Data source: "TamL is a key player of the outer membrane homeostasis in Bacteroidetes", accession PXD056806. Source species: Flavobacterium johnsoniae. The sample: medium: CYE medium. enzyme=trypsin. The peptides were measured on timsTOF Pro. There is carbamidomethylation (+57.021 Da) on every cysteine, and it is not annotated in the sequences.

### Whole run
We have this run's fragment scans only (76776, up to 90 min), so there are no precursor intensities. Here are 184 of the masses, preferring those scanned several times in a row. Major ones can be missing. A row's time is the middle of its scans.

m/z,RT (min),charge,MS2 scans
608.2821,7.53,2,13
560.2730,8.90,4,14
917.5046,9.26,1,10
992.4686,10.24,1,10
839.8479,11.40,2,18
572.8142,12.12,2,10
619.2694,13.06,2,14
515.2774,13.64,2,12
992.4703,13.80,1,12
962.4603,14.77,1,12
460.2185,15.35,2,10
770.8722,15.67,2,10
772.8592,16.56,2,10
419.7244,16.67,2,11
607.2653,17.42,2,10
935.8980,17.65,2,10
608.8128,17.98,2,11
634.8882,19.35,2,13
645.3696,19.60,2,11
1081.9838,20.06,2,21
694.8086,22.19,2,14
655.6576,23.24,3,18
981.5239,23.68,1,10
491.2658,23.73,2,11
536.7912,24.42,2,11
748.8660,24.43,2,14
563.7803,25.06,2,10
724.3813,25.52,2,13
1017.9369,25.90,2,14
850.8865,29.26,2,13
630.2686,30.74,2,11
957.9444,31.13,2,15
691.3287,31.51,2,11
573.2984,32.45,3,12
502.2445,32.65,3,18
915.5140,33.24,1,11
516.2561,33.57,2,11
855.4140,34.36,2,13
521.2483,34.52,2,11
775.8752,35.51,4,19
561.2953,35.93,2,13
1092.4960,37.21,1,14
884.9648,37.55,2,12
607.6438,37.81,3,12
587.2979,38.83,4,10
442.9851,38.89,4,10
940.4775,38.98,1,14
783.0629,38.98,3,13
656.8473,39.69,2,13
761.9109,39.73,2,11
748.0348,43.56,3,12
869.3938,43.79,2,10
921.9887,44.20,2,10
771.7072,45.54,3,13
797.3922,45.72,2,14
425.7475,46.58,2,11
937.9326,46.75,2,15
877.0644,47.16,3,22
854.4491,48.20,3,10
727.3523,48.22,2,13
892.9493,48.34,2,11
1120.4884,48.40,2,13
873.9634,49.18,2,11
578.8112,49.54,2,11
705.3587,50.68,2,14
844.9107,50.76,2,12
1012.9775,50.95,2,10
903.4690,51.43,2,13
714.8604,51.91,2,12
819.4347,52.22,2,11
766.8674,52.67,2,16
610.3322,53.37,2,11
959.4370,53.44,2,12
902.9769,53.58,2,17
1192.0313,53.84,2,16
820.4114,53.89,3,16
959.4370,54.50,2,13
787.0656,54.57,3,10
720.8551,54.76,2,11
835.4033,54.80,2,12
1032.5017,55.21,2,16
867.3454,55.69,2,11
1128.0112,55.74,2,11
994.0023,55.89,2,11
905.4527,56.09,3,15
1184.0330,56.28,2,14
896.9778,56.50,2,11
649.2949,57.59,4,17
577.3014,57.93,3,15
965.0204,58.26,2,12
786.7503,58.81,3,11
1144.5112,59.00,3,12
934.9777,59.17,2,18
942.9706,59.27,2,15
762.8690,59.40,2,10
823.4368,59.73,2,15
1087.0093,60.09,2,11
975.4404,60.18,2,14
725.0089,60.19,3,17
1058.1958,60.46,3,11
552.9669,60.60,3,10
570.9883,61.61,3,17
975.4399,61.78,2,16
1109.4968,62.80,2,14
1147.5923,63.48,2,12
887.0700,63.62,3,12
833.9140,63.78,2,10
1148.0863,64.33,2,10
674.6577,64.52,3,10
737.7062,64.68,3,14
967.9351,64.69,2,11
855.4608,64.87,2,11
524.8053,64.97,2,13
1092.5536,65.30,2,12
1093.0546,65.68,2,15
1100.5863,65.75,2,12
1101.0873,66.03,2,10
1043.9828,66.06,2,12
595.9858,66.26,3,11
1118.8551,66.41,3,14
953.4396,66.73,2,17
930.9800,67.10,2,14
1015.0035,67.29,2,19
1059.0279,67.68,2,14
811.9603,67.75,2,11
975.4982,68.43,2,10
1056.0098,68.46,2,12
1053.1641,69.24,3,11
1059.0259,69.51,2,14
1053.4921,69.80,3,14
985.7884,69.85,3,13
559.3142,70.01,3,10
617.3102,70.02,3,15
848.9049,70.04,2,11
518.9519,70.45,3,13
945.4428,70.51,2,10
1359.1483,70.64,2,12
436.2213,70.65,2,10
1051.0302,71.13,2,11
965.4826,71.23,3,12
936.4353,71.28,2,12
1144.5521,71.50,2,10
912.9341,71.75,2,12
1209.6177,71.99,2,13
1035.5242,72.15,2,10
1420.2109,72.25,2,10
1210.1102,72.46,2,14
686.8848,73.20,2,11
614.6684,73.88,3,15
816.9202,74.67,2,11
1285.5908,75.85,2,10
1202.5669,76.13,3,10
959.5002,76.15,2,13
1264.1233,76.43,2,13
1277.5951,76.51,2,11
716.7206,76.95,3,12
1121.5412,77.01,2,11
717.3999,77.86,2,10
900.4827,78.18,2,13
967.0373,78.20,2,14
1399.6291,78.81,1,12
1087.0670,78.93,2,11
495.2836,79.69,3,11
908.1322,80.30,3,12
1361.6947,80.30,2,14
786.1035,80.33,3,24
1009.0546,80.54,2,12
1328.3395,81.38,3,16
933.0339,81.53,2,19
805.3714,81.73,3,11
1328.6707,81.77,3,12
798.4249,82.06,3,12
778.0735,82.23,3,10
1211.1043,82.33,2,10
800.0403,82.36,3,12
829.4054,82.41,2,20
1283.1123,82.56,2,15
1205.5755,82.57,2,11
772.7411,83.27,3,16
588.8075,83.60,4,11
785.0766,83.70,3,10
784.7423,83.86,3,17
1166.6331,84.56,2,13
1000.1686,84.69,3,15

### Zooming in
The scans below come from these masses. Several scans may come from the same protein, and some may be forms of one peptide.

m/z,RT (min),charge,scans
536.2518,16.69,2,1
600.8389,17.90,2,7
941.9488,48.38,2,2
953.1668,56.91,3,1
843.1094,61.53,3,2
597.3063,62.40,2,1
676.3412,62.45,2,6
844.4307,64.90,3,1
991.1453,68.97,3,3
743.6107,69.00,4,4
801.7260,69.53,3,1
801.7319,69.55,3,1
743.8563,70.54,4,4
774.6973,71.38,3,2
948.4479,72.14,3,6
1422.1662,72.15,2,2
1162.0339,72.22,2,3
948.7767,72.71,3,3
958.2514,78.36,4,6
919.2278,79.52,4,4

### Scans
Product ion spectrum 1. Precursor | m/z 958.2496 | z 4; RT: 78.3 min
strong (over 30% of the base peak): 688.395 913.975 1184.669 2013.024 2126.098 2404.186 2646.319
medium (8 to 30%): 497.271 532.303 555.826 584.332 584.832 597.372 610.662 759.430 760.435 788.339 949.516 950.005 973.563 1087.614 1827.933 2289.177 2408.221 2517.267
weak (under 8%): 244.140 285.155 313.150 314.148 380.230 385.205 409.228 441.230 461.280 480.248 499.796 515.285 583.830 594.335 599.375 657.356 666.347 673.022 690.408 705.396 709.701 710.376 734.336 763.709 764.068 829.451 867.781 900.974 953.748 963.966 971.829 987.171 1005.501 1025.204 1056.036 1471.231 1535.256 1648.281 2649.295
Matched peaks: {"461.28": "y4", "532.30": "y5 +A", "688.40": "y7 +GV", "759.43": "y8 +A", "973.56": "y10 +TI", "1087.61": "y11 +N", "1184.67": "y12 +P", "657.36": "y13^2+ +E", "597.37": "b5", "555.83": "b10^2+", "913.98": "b17^2+", "2013.02": "b19 +AD", "2126.10": "b20 +L", "2289.18": "b21 +Y", "2404.19": "b22 +D", "2517.27": "b23 +L", "2646.32": "b24 +E", "515.29": "y5-NH3", "583.83": "y12-H2O^2+", "584.33": "y12-NH3^2+", "705.40": "y14-NH3^2+", "900.97": "y17-NH3^2+", "1471.23": "b27-NH3^2+", "953.75": "precursor-H2O^4+", "285.16": "internal AVN", "313.15": "internal PNT", "497.27": "internal PNTIA"}
Candidate: RVDLIETGLIDSDKDGVADLYDLEPNTIAGVAVNTK (probable)
From: OmpA-OmpF porin, OOP family (SAMN05444388_104169, A0A1M6V170)

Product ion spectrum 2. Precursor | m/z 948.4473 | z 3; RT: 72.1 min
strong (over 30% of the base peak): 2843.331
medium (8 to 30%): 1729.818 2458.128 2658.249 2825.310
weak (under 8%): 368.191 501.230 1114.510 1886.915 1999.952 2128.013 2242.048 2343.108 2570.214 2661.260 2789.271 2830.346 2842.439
Matched peaks: {"1729.82": "y14", "1999.95": "y17 +NGV", "2128.01": "y18 +Q", "2242.05": "y19 +N", "2343.11": "y20 +T", "2458.13": "y21 +D", "2658.25": "y23 +SI", "501.23": "b5", "1114.51": "b11", "368.19": "b4-H2O", "2843.33": "precursor"}
Candidate: GQSIDTNQNGVPDELESYLDKTYEK (probable)
From: OmpA-OmpF porin, OOP family (SAMN05444388_104169, A0A1M6V170)

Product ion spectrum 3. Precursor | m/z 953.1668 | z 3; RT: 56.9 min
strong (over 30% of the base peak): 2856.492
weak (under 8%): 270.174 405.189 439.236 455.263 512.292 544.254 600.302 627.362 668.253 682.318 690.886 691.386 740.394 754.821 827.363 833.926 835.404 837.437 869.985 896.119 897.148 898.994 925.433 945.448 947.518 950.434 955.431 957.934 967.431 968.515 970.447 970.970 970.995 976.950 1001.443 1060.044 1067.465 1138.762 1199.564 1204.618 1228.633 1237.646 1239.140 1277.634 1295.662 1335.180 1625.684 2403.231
Matched peaks: {"439.24": "y8^2+", "682.32": "y13^2+", "455.26": "b5", "512.29": "b6 +G", "740.39": "b8 +ID", "690.89": "b14^2+", "971.00": "y18-H2O^2+", "1228.63": "y24-NH3^2+", "1335.18": "y26-NH3^2+", "2856.49": "precursor", "691.39": "b14^2+ isotope"}
Candidate: VAVNAGIDASRLNVIANGEDTSVNKNSK at M+1 (possible) / VAVNAGIDASRLNVIAN[Deamidated]GEDTSVNKNSK (unlikely)
From: OmpA-OmpF porin, OOP family (SAMN05444388_104169, A0A1M6V170), if the peptide is right

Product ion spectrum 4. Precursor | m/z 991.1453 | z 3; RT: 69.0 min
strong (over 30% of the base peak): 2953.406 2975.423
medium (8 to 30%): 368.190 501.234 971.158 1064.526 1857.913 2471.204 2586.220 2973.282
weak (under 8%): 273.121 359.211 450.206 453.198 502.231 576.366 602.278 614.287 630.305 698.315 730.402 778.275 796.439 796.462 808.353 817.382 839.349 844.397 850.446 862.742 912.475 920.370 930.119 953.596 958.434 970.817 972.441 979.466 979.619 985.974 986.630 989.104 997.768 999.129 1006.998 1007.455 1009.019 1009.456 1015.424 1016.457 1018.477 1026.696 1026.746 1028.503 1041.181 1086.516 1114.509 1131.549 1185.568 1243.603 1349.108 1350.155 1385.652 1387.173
Against scan 2, this peptide measures about 128.09 Da heavier. The peaks in common include that scan's b5 and b11. Shifted by that mass: that scan's y14 to 1857.91 (y15 here), y20 to 2471.20 (y21 here), y21 to 2586.22 (y22 here).
Matched peaks: {"796.46": "y6", "1857.91": "y15", "1064.53": "y18^2+ +NGV", "1185.57": "y20^2+ +NQ", "2471.20": "y21 +T", "2586.22": "y22 +D", "1350.16": "y23^2+ +I", "273.12": "b3 +GQS", "501.23": "b5 +ID", "602.28": "b6 +T", "958.43": "b9 +NQN", "1015.42": "b10 +G", "1114.51": "b11 +V", "1349.11": "b24^2+", "368.19": "b4-H2O", "698.32": "b7-H2O", "1086.52": "a11"}
Candidate: GQSIDTNQNGVPDELESYLDKTYEKK (probable)
From: OmpA-OmpF porin, OOP family (SAMN05444388_104169, A0A1M6V170)

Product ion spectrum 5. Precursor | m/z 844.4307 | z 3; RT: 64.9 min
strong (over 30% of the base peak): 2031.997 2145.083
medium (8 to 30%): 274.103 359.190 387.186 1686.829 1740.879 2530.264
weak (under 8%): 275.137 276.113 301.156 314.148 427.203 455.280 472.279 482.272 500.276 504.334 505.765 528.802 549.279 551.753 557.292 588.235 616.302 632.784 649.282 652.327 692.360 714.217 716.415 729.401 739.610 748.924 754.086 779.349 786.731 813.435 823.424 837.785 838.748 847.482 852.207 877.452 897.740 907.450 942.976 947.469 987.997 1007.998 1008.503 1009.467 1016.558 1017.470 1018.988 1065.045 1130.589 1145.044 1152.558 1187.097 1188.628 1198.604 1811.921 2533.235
Matched peaks: {"505.77": "y8^2+", "549.28": "y9^2+ +S", "1198.60": "y10 +T", "692.36": "y12^2+ +GK", "813.44": "y14^2+ +EI", "1740.88": "y15 +D", "1811.92": "y16 +A", "988.00": "y17^2+ +Y", "2032.00": "y18 +G", "2145.08": "y19 +I", "1187.10": "y21^2+ +DI", "274.10": "b3 +SAD", "387.19": "b4 +I", "500.28": "b5 +I", "557.29": "b6 +G", "1008.00": "y18-NH3^2+", "1017.47": "b10-H2O", "359.19": "a4", "472.28": "a5", "838.75": "precursor-NH3^3+", "1008.50": "y18-NH3^2+ isotope"}
Candidate: SADIIGYADEIGKTSYNTELSRK (confident)
From: OmpA-OmpF porin, OOP family (SAMN05444388_104169, A0A1M6V170)

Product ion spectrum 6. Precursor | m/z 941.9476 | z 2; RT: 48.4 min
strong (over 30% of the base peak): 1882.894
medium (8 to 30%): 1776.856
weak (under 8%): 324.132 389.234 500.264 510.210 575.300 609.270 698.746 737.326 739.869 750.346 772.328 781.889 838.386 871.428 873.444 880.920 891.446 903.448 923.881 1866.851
Matched peaks: {"389.23": "y3 +LEK", "575.30": "y5 +GE", "324.13": "b3 +HAD", "510.21": "b4 +W", "609.27": "b5 +V", "500.26": "y4-H2O", "1882.89": "precursor"}
Candidate: HADWVGEEDRIGELEK (probable)
From: OmpA-OmpF porin, OOP family (SAMN05444388_104169, A0A1M6V170)

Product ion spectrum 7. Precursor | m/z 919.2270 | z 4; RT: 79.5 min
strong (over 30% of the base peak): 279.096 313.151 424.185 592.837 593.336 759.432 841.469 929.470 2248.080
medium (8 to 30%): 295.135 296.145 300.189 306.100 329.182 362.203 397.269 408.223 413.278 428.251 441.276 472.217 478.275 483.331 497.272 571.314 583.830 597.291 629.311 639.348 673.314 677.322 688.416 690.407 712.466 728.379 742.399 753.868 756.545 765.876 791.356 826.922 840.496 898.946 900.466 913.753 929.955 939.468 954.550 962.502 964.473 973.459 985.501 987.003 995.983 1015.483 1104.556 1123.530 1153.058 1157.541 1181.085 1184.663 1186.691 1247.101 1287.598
Relative to scan 1, the neutral mass is about 156.09 Da lighter. The peaks in common include that scan's y8 and y12. Moved by the same mass: that scan's b5 to 441.28 (b4 here), b22 to 2248.08 (b21 here).
Matched peaks: {"362.20": "y3 +NTK", "759.43": "y8", "1184.66": "y12", "592.84": "y12^2+", "441.28": "b4", "728.38": "b7 +ETG", "841.47": "b8 +L", "954.55": "b9 +I", "985.50": "b19^2+", "2248.08": "b21 +YD", "1181.09": "b22^2+ +L", "742.40": "y8-NH3", "428.25": "y9-NH3^2+", "478.28": "y10-H2O^2+", "583.83": "y12-H2O^2+", "900.47": "y17-H2O^2+", "826.92": "b16-H2O^2+", "300.19": "a3", "413.28": "a4", "313.15": "internal PNT", "329.18": "internal NTI", "497.27": "internal PNTIA"}
Candidate: VDLIETGLIDSDKDGVADLYDLEPNTIAGVAVNTK (probable)
From: OmpA-OmpF porin, OOP family (SAMN05444388_104169, A0A1M6V170)

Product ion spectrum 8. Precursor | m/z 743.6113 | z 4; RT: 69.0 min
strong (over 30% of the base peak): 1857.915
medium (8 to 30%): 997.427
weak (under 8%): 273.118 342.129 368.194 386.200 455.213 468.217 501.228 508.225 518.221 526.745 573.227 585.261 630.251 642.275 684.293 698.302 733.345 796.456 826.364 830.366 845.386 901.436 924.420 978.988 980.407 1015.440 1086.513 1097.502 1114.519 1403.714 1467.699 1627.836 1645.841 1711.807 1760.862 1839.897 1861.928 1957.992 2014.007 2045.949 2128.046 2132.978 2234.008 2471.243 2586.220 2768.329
The same neutral mass as scan 4, at another charge and at about the same time. Recurring here: scan 4's b3, b5, b10, b11, y6, y15, y21 and y22.
Matched peaks: {"796.46": "y6", "1403.71": "y11", "1645.84": "y13 +EL", "1760.86": "y14 +D", "1857.92": "y15 +P", "978.99": "y16^2+ +V", "2014.01": "y17 +G", "2128.05": "y18 +N", "2471.24": "y21 +TNQ", "2586.22": "y22 +D", "273.12": "b3 +GQS", "386.20": "b4 +I", "501.23": "b5 +D", "1015.44": "b10", "1114.52": "b11 +V", "1627.84": "y13-H2O", "1839.90": "y15-H2O", "2768.33": "y24-H2O", "368.19": "b4-H2O", "585.26": "b6-NH3", "698.30": "b7-H2O", "826.36": "b8-H2O", "997.43": "b10-H2O", "1097.50": "b11-NH3", "1086.51": "a11", "342.13": "internal PDE", "455.21": "internal PDEL"}
Candidate: GQSIDTNQNGVPDELESYLDKTYEKK (probable)
From: OmpA-OmpF porin, OOP family (SAMN05444388_104169, A0A1M6V170)

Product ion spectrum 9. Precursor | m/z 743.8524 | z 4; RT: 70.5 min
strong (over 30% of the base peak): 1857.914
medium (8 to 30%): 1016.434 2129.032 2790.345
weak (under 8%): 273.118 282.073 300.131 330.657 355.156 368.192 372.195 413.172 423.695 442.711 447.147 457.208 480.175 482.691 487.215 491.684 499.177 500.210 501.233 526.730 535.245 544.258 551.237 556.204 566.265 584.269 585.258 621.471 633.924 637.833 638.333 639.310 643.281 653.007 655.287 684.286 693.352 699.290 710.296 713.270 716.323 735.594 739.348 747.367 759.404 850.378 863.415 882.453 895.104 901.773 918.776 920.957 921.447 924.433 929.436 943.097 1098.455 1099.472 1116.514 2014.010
Relative to scan 8, this peptide measures about 0.96 Da heavier. Recurring here: scan 8's b3, b5, y15 and y17. Shifted by that mass: that scan's y18 to 2129.03.
Matched peaks: {"637.83": "y10^2+", "1857.91": "y15", "653.01": "y16^3+ +V", "2014.01": "y17 +G", "2129.03": "y18 +N[Deamidated]", "273.12": "b3 +GQS", "501.23": "b5 +ID", "716.32": "b7 +TN", "1016.43": "b10 +QN[Deamidated]G", "693.35": "y11-H2O^2+", "920.96": "y15-NH3^2+", "368.19": "b4-H2O", "584.27": "b6-H2O", "585.26": "b6-NH3", "699.29": "b7-NH3", "1098.46": "b11-NH3", "739.35": "precursor-H2O^4+", "638.33": "y10^2+ isotope"}
Candidate: GQSIDTNQN[Deamidated]GVPDELESYLDKTYEKK (probable)
From: OmpA-OmpF porin, OOP family (SAMN05444388_104169, A0A1M6V170)

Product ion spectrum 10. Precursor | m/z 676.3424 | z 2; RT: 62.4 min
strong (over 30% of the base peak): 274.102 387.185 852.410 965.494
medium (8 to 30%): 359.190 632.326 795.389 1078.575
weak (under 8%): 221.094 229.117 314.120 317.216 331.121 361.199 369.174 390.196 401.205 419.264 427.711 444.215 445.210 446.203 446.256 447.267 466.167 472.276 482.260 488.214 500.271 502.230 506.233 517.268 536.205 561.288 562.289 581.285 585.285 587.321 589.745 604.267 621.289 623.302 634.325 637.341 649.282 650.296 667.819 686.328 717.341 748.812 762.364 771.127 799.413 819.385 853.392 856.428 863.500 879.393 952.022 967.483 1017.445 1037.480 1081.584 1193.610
Against scan 5, the neutral mass is about 1179.60 Da lighter. Recurring here: that scan's b3, b4 and b5. Shifted by that mass: scan 5's y15 to 561.29 (y5 here), y16 to 632.33 (y6 here), y18 to 852.41 (y8 here), y19 to 965.49 (y9 here).
Matched peaks: {"317.22": "y3 +IGK", "446.26": "y4 +E", "561.29": "y5 +D", "632.33": "y6 +A", "795.39": "y7 +Y", "852.41": "y8 +G", "965.49": "y9 +I", "1078.58": "y10 +I", "1193.61": "y11 +D", "274.10": "b3 +SAD", "387.19": "b4 +I", "500.27": "b5 +I", "369.17": "b4-H2O", "482.26": "b5-H2O", "1017.45": "b10-H2O", "359.19": "a4", "472.28": "a5", "667.82": "precursor-NH3^2+", "221.09": "internal GY", "229.12": "internal DI"}
Candidate: SADIIGYADEIGK (confident)
From: OmpA-OmpF porin, OOP family (SAMN05444388_104169, A0A1M6V170)

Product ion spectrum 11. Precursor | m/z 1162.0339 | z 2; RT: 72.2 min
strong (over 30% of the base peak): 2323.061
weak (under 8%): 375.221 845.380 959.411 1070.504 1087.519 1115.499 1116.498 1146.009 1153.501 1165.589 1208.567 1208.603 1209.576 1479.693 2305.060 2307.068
Matched peaks: {"375.22": "y3 +LDK", "1208.57": "y10", "1479.69": "y13 +N[Deamidated]GV", "959.41": "b9", "1115.50": "b11 +GV", "1153.50": "precursor-NH3^2+", "2323.06": "precursor", "1116.50": "b11 isotope", "1209.58": "y10 isotope"}
Candidate: GQSIDTNQN[Deamidated]GVPDELESYLDK (possible)
From: OmpA-OmpF porin, OOP family (SAMN05444388_104169, A0A1M6V170), if the peptide is right

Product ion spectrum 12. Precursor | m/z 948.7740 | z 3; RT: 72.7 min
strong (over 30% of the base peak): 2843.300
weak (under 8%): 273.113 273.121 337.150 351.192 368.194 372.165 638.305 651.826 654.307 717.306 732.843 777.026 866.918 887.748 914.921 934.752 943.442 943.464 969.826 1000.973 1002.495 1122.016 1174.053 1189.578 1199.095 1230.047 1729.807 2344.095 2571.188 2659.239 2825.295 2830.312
Relative to scan 2, the neutral mass is about 0.98 Da heavier. Shared peaks include that scan's y14. Shifted by that mass: scan 2's y20 to 2344.10, y23 to 2659.24.
Matched peaks: {"638.31": "y10^2+", "1729.81": "y14", "943.46": "y16^2+ +GV", "1000.97": "y17^2+ +N[Deamidated]", "1122.02": "y19^2+ +NQ", "2344.10": "y20 +T", "1230.05": "y21^2+ +D", "2659.24": "y23 +SI", "273.12": "b3 +GQS", "368.19": "b4-H2O"}
Candidate: GQSIDTNQN[Deamidated]GVPDELESYLDKTYEK (likely) / GQSIDTN[Deamidated]QNGVPDELESYLDKTYEK (unlikely)
From: OmpA-OmpF porin, OOP family (SAMN05444388_104169, A0A1M6V170)

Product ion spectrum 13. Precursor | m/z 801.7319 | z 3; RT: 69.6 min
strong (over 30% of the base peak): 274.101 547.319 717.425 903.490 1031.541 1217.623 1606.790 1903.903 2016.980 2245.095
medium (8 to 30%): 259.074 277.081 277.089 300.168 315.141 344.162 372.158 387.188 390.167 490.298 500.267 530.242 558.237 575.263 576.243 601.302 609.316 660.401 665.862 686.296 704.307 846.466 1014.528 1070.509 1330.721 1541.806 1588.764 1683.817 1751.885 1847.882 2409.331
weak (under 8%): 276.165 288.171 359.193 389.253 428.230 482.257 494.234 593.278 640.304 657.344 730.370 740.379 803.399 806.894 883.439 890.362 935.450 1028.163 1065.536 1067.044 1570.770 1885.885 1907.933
Against scan 5, this peptide measures about 128.10 Da lighter. The peaks in common include scan 5's b3, b4 and b5. Moved by the same mass: scan 5's y10 to 1070.51 (y9 here), y16 to 1683.82 (y15 here), y18 to 1903.90 (y17 here), y19 to 2016.98 (y18 here).
Matched peaks: {"1070.51": "y9", "806.89": "y14^2+", "1683.82": "y15 +A", "1903.90": "y17 +GY", "2016.98": "y18 +I", "1065.54": "y19^2+ +I", "2245.10": "y20 +D", "274.10": "b3 +SAD", "387.19": "b4 +I", "500.27": "b5 +I", "740.38": "y13-H2O^2+", "1885.89": "y17-H2O", "482.26": "b5-H2O", "359.19": "a4"}
Candidate: SADIIGYADEIGKTSYNTELSR (probable)
From: OmpA-OmpF porin, OOP family (SAMN05444388_104169, A0A1M6V170)

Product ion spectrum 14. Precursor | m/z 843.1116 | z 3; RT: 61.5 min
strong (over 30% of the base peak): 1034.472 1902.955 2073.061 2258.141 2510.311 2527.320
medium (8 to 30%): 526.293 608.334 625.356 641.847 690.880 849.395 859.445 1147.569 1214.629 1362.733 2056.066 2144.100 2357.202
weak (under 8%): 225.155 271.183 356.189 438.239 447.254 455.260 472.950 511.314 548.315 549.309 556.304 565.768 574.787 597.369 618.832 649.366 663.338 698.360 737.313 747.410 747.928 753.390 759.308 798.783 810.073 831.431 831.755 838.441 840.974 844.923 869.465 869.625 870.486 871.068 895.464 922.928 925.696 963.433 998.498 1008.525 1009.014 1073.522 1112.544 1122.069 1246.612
Matched peaks: {"447.25": "y4", "548.32": "y5 +T", "663.34": "y6 +D", "849.40": "y8 +GE", "963.43": "y9 +N", "1034.47": "y10 +A", "1147.57": "y11 +I", "1246.61": "y12 +V", "1902.96": "y18", "1008.53": "y19^2+ +I", "2073.06": "y20 +G", "2144.10": "y21 +A", "2258.14": "y22 +N", "753.39": "y22^3+", "2357.20": "y23 +V", "1214.63": "y24^2+ +A", "455.26": "b5", "625.36": "b7 +GI", "690.88": "b14^2+", "565.77": "y11-NH3^2+", "2056.07": "y20-NH3", "438.24": "b5-NH3", "608.33": "b7-NH3", "1362.73": "b14-H2O", "597.37": "a7", "2527.32": "precursor"}
Candidate: VAVNAGIDASRLNVIANGEDTSVNK (confident)
From: OmpA-OmpF porin, OOP family (SAMN05444388_104169, A0A1M6V170)

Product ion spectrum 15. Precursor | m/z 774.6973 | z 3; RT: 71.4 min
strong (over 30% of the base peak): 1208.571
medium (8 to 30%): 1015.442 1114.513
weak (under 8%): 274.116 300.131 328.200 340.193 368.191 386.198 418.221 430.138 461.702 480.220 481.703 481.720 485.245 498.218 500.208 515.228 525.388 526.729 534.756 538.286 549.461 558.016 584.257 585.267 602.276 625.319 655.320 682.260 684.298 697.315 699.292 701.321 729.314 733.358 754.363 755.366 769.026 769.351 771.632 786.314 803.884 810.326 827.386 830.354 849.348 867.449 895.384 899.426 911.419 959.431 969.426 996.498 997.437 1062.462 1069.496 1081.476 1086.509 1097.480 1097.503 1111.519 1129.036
Relative to scan 4, this peptide measures about 649.34 Da lighter. Recurring here: that scan's b6, b10 and b11. Shifted by that mass: scan 4's y15 to 1208.57 (y10 here).
Matched peaks: {"538.29": "y4", "625.32": "y5 +S", "754.36": "y6 +E", "867.45": "y7 +L", "996.50": "y8 +E", "1111.52": "y9 +D", "1208.57": "y10 +P", "803.88": "y14^2+", "911.42": "y16^2+ +TN", "386.20": "b4", "602.28": "b6 +DT", "1015.44": "b10", "1114.51": "b11 +V", "368.19": "b4-H2O", "699.29": "b7-NH3", "997.44": "b10-H2O", "1097.48": "b11-NH3", "769.03": "precursor-NH3^3+", "300.13": "internal QNG", "584.26": "internal PDELE"}
Candidate: GQSIDTNQNGVPDELESYLDK (confident)
From: OmpA-OmpF porin, OOP family (SAMN05444388_104169, A0A1M6V170)

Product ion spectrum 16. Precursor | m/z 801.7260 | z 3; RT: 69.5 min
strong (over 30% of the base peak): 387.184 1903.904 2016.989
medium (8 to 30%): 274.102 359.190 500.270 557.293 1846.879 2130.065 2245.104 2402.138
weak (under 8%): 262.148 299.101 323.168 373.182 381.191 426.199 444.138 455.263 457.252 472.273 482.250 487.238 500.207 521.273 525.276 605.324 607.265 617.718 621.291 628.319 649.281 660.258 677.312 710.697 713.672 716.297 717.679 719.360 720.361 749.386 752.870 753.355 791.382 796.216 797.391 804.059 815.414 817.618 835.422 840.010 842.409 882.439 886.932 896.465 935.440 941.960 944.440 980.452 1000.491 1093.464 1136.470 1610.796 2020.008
Same precursor as scan 13 and at about the same time. Shared peaks include that scan's b3, b4, b5, y17, y18 and y20.
Matched peaks: {"262.15": "y2 +SR", "605.32": "y5 +TEL", "719.36": "y6 +N", "882.44": "y7 +Y", "628.32": "y11^2+", "749.39": "y13^2+ +EI", "842.41": "y15^2+ +AD", "1846.88": "y16 +Y", "1903.90": "y17 +G", "2016.99": "y18 +I", "2130.07": "y19 +I", "710.70": "y19^3+", "2245.10": "y20 +D", "274.10": "b3 +SAD", "387.18": "b4 +I", "500.27": "b5 +I", "557.29": "b6 +G", "720.36": "b7 +Y", "791.38": "b8 +A", "1000.49": "y18-NH3^2+", "752.87": "b15-NH3^2+", "359.19": "a4", "472.27": "a5"}
Candidate: SADIIGYADEIGKTSYNTELSR (confident)
From: OmpA-OmpF porin, OOP family (SAMN05444388_104169, A0A1M6V170)

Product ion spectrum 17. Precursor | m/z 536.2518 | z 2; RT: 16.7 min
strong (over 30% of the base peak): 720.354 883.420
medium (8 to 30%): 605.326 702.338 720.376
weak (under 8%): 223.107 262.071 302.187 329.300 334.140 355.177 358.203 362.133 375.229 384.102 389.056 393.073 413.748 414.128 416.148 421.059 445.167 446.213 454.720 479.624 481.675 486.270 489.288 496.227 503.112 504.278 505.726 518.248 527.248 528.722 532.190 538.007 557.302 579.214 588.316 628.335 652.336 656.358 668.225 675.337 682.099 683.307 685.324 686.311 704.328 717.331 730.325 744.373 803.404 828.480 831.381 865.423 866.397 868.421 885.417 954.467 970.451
Matched peaks: {"504.28": "y4", "605.33": "y5 +T", "720.35": "y6 +N[Deamidated]", "883.42": "y7 +Y", "970.45": "y8 +S", "486.27": "y4-H2O", "702.34": "y6-H2O", "866.40": "y7-NH3", "334.14": "b3-H2O", "527.25": "precursor-H2O^2+"}
Candidate: TSYN[Deamidated]TELSR (confident)
From: OmpA-OmpF porin, OOP family (SAMN05444388_104169, A0A1M6V170)

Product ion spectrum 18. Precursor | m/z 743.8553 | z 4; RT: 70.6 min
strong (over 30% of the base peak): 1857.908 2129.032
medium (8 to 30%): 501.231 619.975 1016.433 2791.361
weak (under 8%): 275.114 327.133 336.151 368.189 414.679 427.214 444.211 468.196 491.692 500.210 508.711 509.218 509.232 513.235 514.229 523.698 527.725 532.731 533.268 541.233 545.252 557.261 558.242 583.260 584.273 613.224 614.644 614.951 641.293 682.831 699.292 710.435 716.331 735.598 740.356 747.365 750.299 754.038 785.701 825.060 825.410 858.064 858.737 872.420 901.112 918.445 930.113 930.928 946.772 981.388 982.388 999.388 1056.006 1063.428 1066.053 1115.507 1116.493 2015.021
Matched peaks: {"1857.91": "y15", "619.98": "y15^3+", "2129.03": "y18 +N[Deamidated]GV", "501.23": "b5", "716.33": "b7 +TN", "1016.43": "b10 +QN[Deamidated]G", "1115.51": "b11 +V", "872.42": "y14-NH3^2+", "1056.01": "y18-H2O^2+", "368.19": "b4-H2O", "584.27": "b6-H2O", "699.29": "b7-NH3", "999.39": "b10-NH3", "444.21": "internal QSID"}
Candidate: GQSIDTNQN[Deamidated]GVPDELESYLDKTYEKK (possible) / GQSIDTN[Deamidated]QNGVPDELESYLDKTYEKK (unlikely) / GQSIDTNQ[Deamidated]NGVPDELESYLDKTYEKK (unlikely)
From: OmpA-OmpF porin, OOP family (SAMN05444388_104169, A0A1M6V170), if the peptide is right

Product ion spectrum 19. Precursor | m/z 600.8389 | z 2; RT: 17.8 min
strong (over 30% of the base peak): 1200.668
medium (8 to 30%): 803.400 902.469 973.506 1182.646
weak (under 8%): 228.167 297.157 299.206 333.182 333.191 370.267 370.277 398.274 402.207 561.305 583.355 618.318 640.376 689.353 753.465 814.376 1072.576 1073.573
Matched peaks: {"333.19": "y3 +ASR", "561.31": "y5 +ID", "618.32": "y6 +G", "689.35": "y7 +A", "803.40": "y8 +N", "402.21": "y8^2+", "902.47": "y9 +V", "973.51": "y10 +A", "1072.58": "y11 +V", "228.17": "b2 +KV", "299.21": "b3 +A", "398.27": "b4 +V", "583.36": "b6 +NA", "640.38": "b7 +G", "753.47": "b8 +I", "1200.67": "precursor"}
Candidate: KVAVNAGIDASR (confident)
From: OmpA-OmpF porin, OOP family (SAMN05444388_104169, A0A1M6V170)

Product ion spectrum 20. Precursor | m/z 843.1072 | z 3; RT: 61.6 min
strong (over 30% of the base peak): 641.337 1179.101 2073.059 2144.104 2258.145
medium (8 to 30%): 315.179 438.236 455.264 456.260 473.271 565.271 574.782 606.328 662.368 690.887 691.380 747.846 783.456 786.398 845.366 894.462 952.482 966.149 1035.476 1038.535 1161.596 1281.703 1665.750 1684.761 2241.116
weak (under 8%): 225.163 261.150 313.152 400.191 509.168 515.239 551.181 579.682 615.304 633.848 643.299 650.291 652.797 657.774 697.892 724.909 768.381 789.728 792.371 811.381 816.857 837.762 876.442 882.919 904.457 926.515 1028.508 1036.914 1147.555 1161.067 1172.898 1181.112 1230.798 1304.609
The same precursor as scan 14 and at about the same time. Shared peaks include scan 14's b5, b14^2+, y11, y20, y21 and y22.
Matched peaks: {"792.37": "y7", "1147.56": "y11", "894.46": "y17^2+", "2073.06": "y20 +GID", "2144.10": "y21 +A", "2258.15": "y22 +N", "1179.10": "y23^2+ +V", "455.26": "b5", "1281.70": "b13", "641.34": "b13^2+", "690.89": "b14^2+ +V", "565.27": "y11-H2O^2+", "615.30": "y12-NH3^2+", "1028.51": "y20-NH3^2+", "2241.12": "y22-NH3", "438.24": "b5-NH3", "315.18": "internal ASR"}
Candidate: VAVNAGIDASRLNVIANGEDTSVNK (probable)
From: OmpA-OmpF porin, OOP family (SAMN05444388_104169, A0A1M6V170)

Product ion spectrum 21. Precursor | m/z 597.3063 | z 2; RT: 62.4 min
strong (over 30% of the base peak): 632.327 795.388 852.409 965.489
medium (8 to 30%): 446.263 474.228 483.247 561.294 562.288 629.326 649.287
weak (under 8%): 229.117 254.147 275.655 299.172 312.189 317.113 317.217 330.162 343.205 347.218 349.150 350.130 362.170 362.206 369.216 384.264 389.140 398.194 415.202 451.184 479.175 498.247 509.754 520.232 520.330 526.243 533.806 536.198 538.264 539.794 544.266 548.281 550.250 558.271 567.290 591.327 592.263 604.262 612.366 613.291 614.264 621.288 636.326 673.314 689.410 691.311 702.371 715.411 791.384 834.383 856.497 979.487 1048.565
Compared with scan 10, this peptide measures about 158.07 Da lighter. Shared peaks include that scan's y3, y4, y5, y6, y7, y8 and y9. Moved by the same mass: scan 10's b4 to 229.12 (b2 here).
Matched peaks: {"317.22": "y3 +IGK", "446.26": "y4 +E", "561.29": "y5 +D", "632.33": "y6 +A", "795.39": "y7 +Y", "398.19": "y7^2+", "852.41": "y8 +G", "965.49": "y9 +I", "483.25": "y9^2+", "539.79": "y10^2+ +I", "229.12": "b2 +DI", "562.29": "b5 +IGY", "544.27": "y5-NH3", "834.38": "y8-H2O", "479.18": "internal YADE"}
Candidate: DIIGYADEIGK (confident)
From: OmpA-OmpF porin, OOP family (SAMN05444388_104169, A0A1M6V170)

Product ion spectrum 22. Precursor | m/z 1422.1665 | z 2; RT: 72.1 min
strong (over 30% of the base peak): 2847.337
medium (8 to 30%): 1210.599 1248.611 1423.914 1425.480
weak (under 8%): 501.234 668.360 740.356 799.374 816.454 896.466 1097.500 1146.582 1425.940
Matched peaks: {"668.36": "y5", "896.47": "y7 +LD", "1146.58": "y9 +SY", "501.23": "b5", "1097.50": "b11-NH3"}
Candidate: GQSIDTNQNGVPDELESYLDKTYEK (possible)
From: OmpA-OmpF porin, OOP family (SAMN05444388_104169, A0A1M6V170), if the peptide is right

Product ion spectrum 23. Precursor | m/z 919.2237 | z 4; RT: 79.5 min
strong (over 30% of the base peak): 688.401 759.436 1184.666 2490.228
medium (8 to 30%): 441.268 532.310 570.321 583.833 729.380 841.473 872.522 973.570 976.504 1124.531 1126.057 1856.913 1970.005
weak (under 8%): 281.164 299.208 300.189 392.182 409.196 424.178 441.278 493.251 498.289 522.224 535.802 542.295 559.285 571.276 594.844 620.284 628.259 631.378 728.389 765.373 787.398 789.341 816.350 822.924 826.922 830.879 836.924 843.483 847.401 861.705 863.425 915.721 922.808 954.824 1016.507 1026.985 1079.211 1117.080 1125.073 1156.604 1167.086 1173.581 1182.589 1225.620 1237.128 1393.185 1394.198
Same precursor as scan 7 and at about the same time. The peaks in common include that scan's b4, b7, b8, y8 and y12.
Matched peaks: {"532.31": "y5", "631.38": "y6 +V", "688.40": "y7 +G", "759.44": "y8 +A", "872.52": "y9 +I", "973.57": "y10 +T", "1184.67": "y12 +PN", "441.27": "b4", "570.32": "b5 +E", "728.39": "b7 +TG", "841.47": "b8 +L", "1156.60": "b11 +IDS", "1856.91": "b18", "1970.01": "b19 +L", "2490.23": "b23", "535.80": "y11-NH3^2+", "583.83": "y12-H2O^2+", "826.92": "b16-H2O^2+", "976.50": "b19-H2O^2+", "1393.19": "b26-NH3^2+", "300.19": "a3", "392.18": "internal DLY"}
Candidate: VDLIETGLIDSDKDGVADLYDLEPNTIAGVAVNTK (probable)
From: OmpA-OmpF porin, OOP family (SAMN05444388_104169, A0A1M6V170)

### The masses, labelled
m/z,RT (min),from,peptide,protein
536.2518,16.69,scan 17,TSYN[Deamidated]TELSR,"OmpA-OmpF porin, OOP family (A0A1M6V170)"
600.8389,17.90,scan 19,KVAVNAGIDASR,"OmpA-OmpF porin, OOP family (A0A1M6V170)"
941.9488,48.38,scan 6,HADWVGEEDRIGELEK,"OmpA-OmpF porin, OOP family (A0A1M6V170)"
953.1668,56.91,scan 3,VAVNAGIDASRLNVIANGEDTSVNKNSK at M+1 (only a guess),"OmpA-OmpF porin, OOP family (A0A1M6V170), if the peptide is right"
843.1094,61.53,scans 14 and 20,VAVNAGIDASRLNVIANGEDTSVNK,"OmpA-OmpF porin, OOP family (A0A1M6V170)"
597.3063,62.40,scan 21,DIIGYADEIGK,"OmpA-OmpF porin, OOP family (A0A1M6V170)"
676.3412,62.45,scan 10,SADIIGYADEIGK,"OmpA-OmpF porin, OOP family (A0A1M6V170)"
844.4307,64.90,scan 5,SADIIGYADEIGKTSYNTELSRK,"OmpA-OmpF porin, OOP family (A0A1M6V170)"
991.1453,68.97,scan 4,GQSIDTNQNGVPDELESYLDKTYEKK,"OmpA-OmpF porin, OOP family (A0A1M6V170)"
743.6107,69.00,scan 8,GQSIDTNQNGVPDELESYLDKTYEKK,"OmpA-OmpF porin, OOP family (A0A1M6V170)"
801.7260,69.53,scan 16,SADIIGYADEIGKTSYNTELSR,"OmpA-OmpF porin, OOP family (A0A1M6V170)"
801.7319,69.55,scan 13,SADIIGYADEIGKTSYNTELSR,"OmpA-OmpF porin, OOP family (A0A1M6V170)"
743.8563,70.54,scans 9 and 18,GQSIDTNQN[Deamidated]GVPDELESYLDKTYEKK,"OmpA-OmpF porin, OOP family (A0A1M6V170)"
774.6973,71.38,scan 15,GQSIDTNQNGVPDELESYLDK,"OmpA-OmpF porin, OOP family (A0A1M6V170)"
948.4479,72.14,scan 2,GQSIDTNQNGVPDELESYLDKTYEK,"OmpA-OmpF porin, OOP family (A0A1M6V170)"
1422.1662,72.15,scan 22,GQSIDTNQNGVPDELESYLDKTYEK (uncertain),"OmpA-OmpF porin, OOP family (A0A1M6V170), if the peptide is right"
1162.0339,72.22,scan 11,GQSIDTNQN[Deamidated]GVPDELESYLDK (uncertain),"OmpA-OmpF porin, OOP family (A0A1M6V170), if the peptide is right"
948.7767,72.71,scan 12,GQSIDTNQN[Deamidated]GVPDELESYLDKTYEK (site uncertain),"OmpA-OmpF porin, OOP family (A0A1M6V170)"
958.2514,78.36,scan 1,RVDLIETGLIDSDKDGVADLYDLEPNTIAGVAVNTK,"OmpA-OmpF porin, OOP family (A0A1M6V170)"
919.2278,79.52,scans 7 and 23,VDLIETGLIDSDKDGVADLYDLEPNTIAGVAVNTK,"OmpA-OmpF porin, OOP family (A0A1M6V170)"

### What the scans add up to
- Scans 1, 2, 4, 5, 6, 7, 8, 9, 10, 12, 13, 14, 15, 16, 17, 19, 20, 21 and 23: 13 peptides of OmpA-OmpF porin, OOP family (SAMN05444388_104169, A0A1M6V170). These scans cover residues 220-297, 349-371 and 378-403 of its 420 residues. Scans 3, 11, 18 and 22 may belong here too.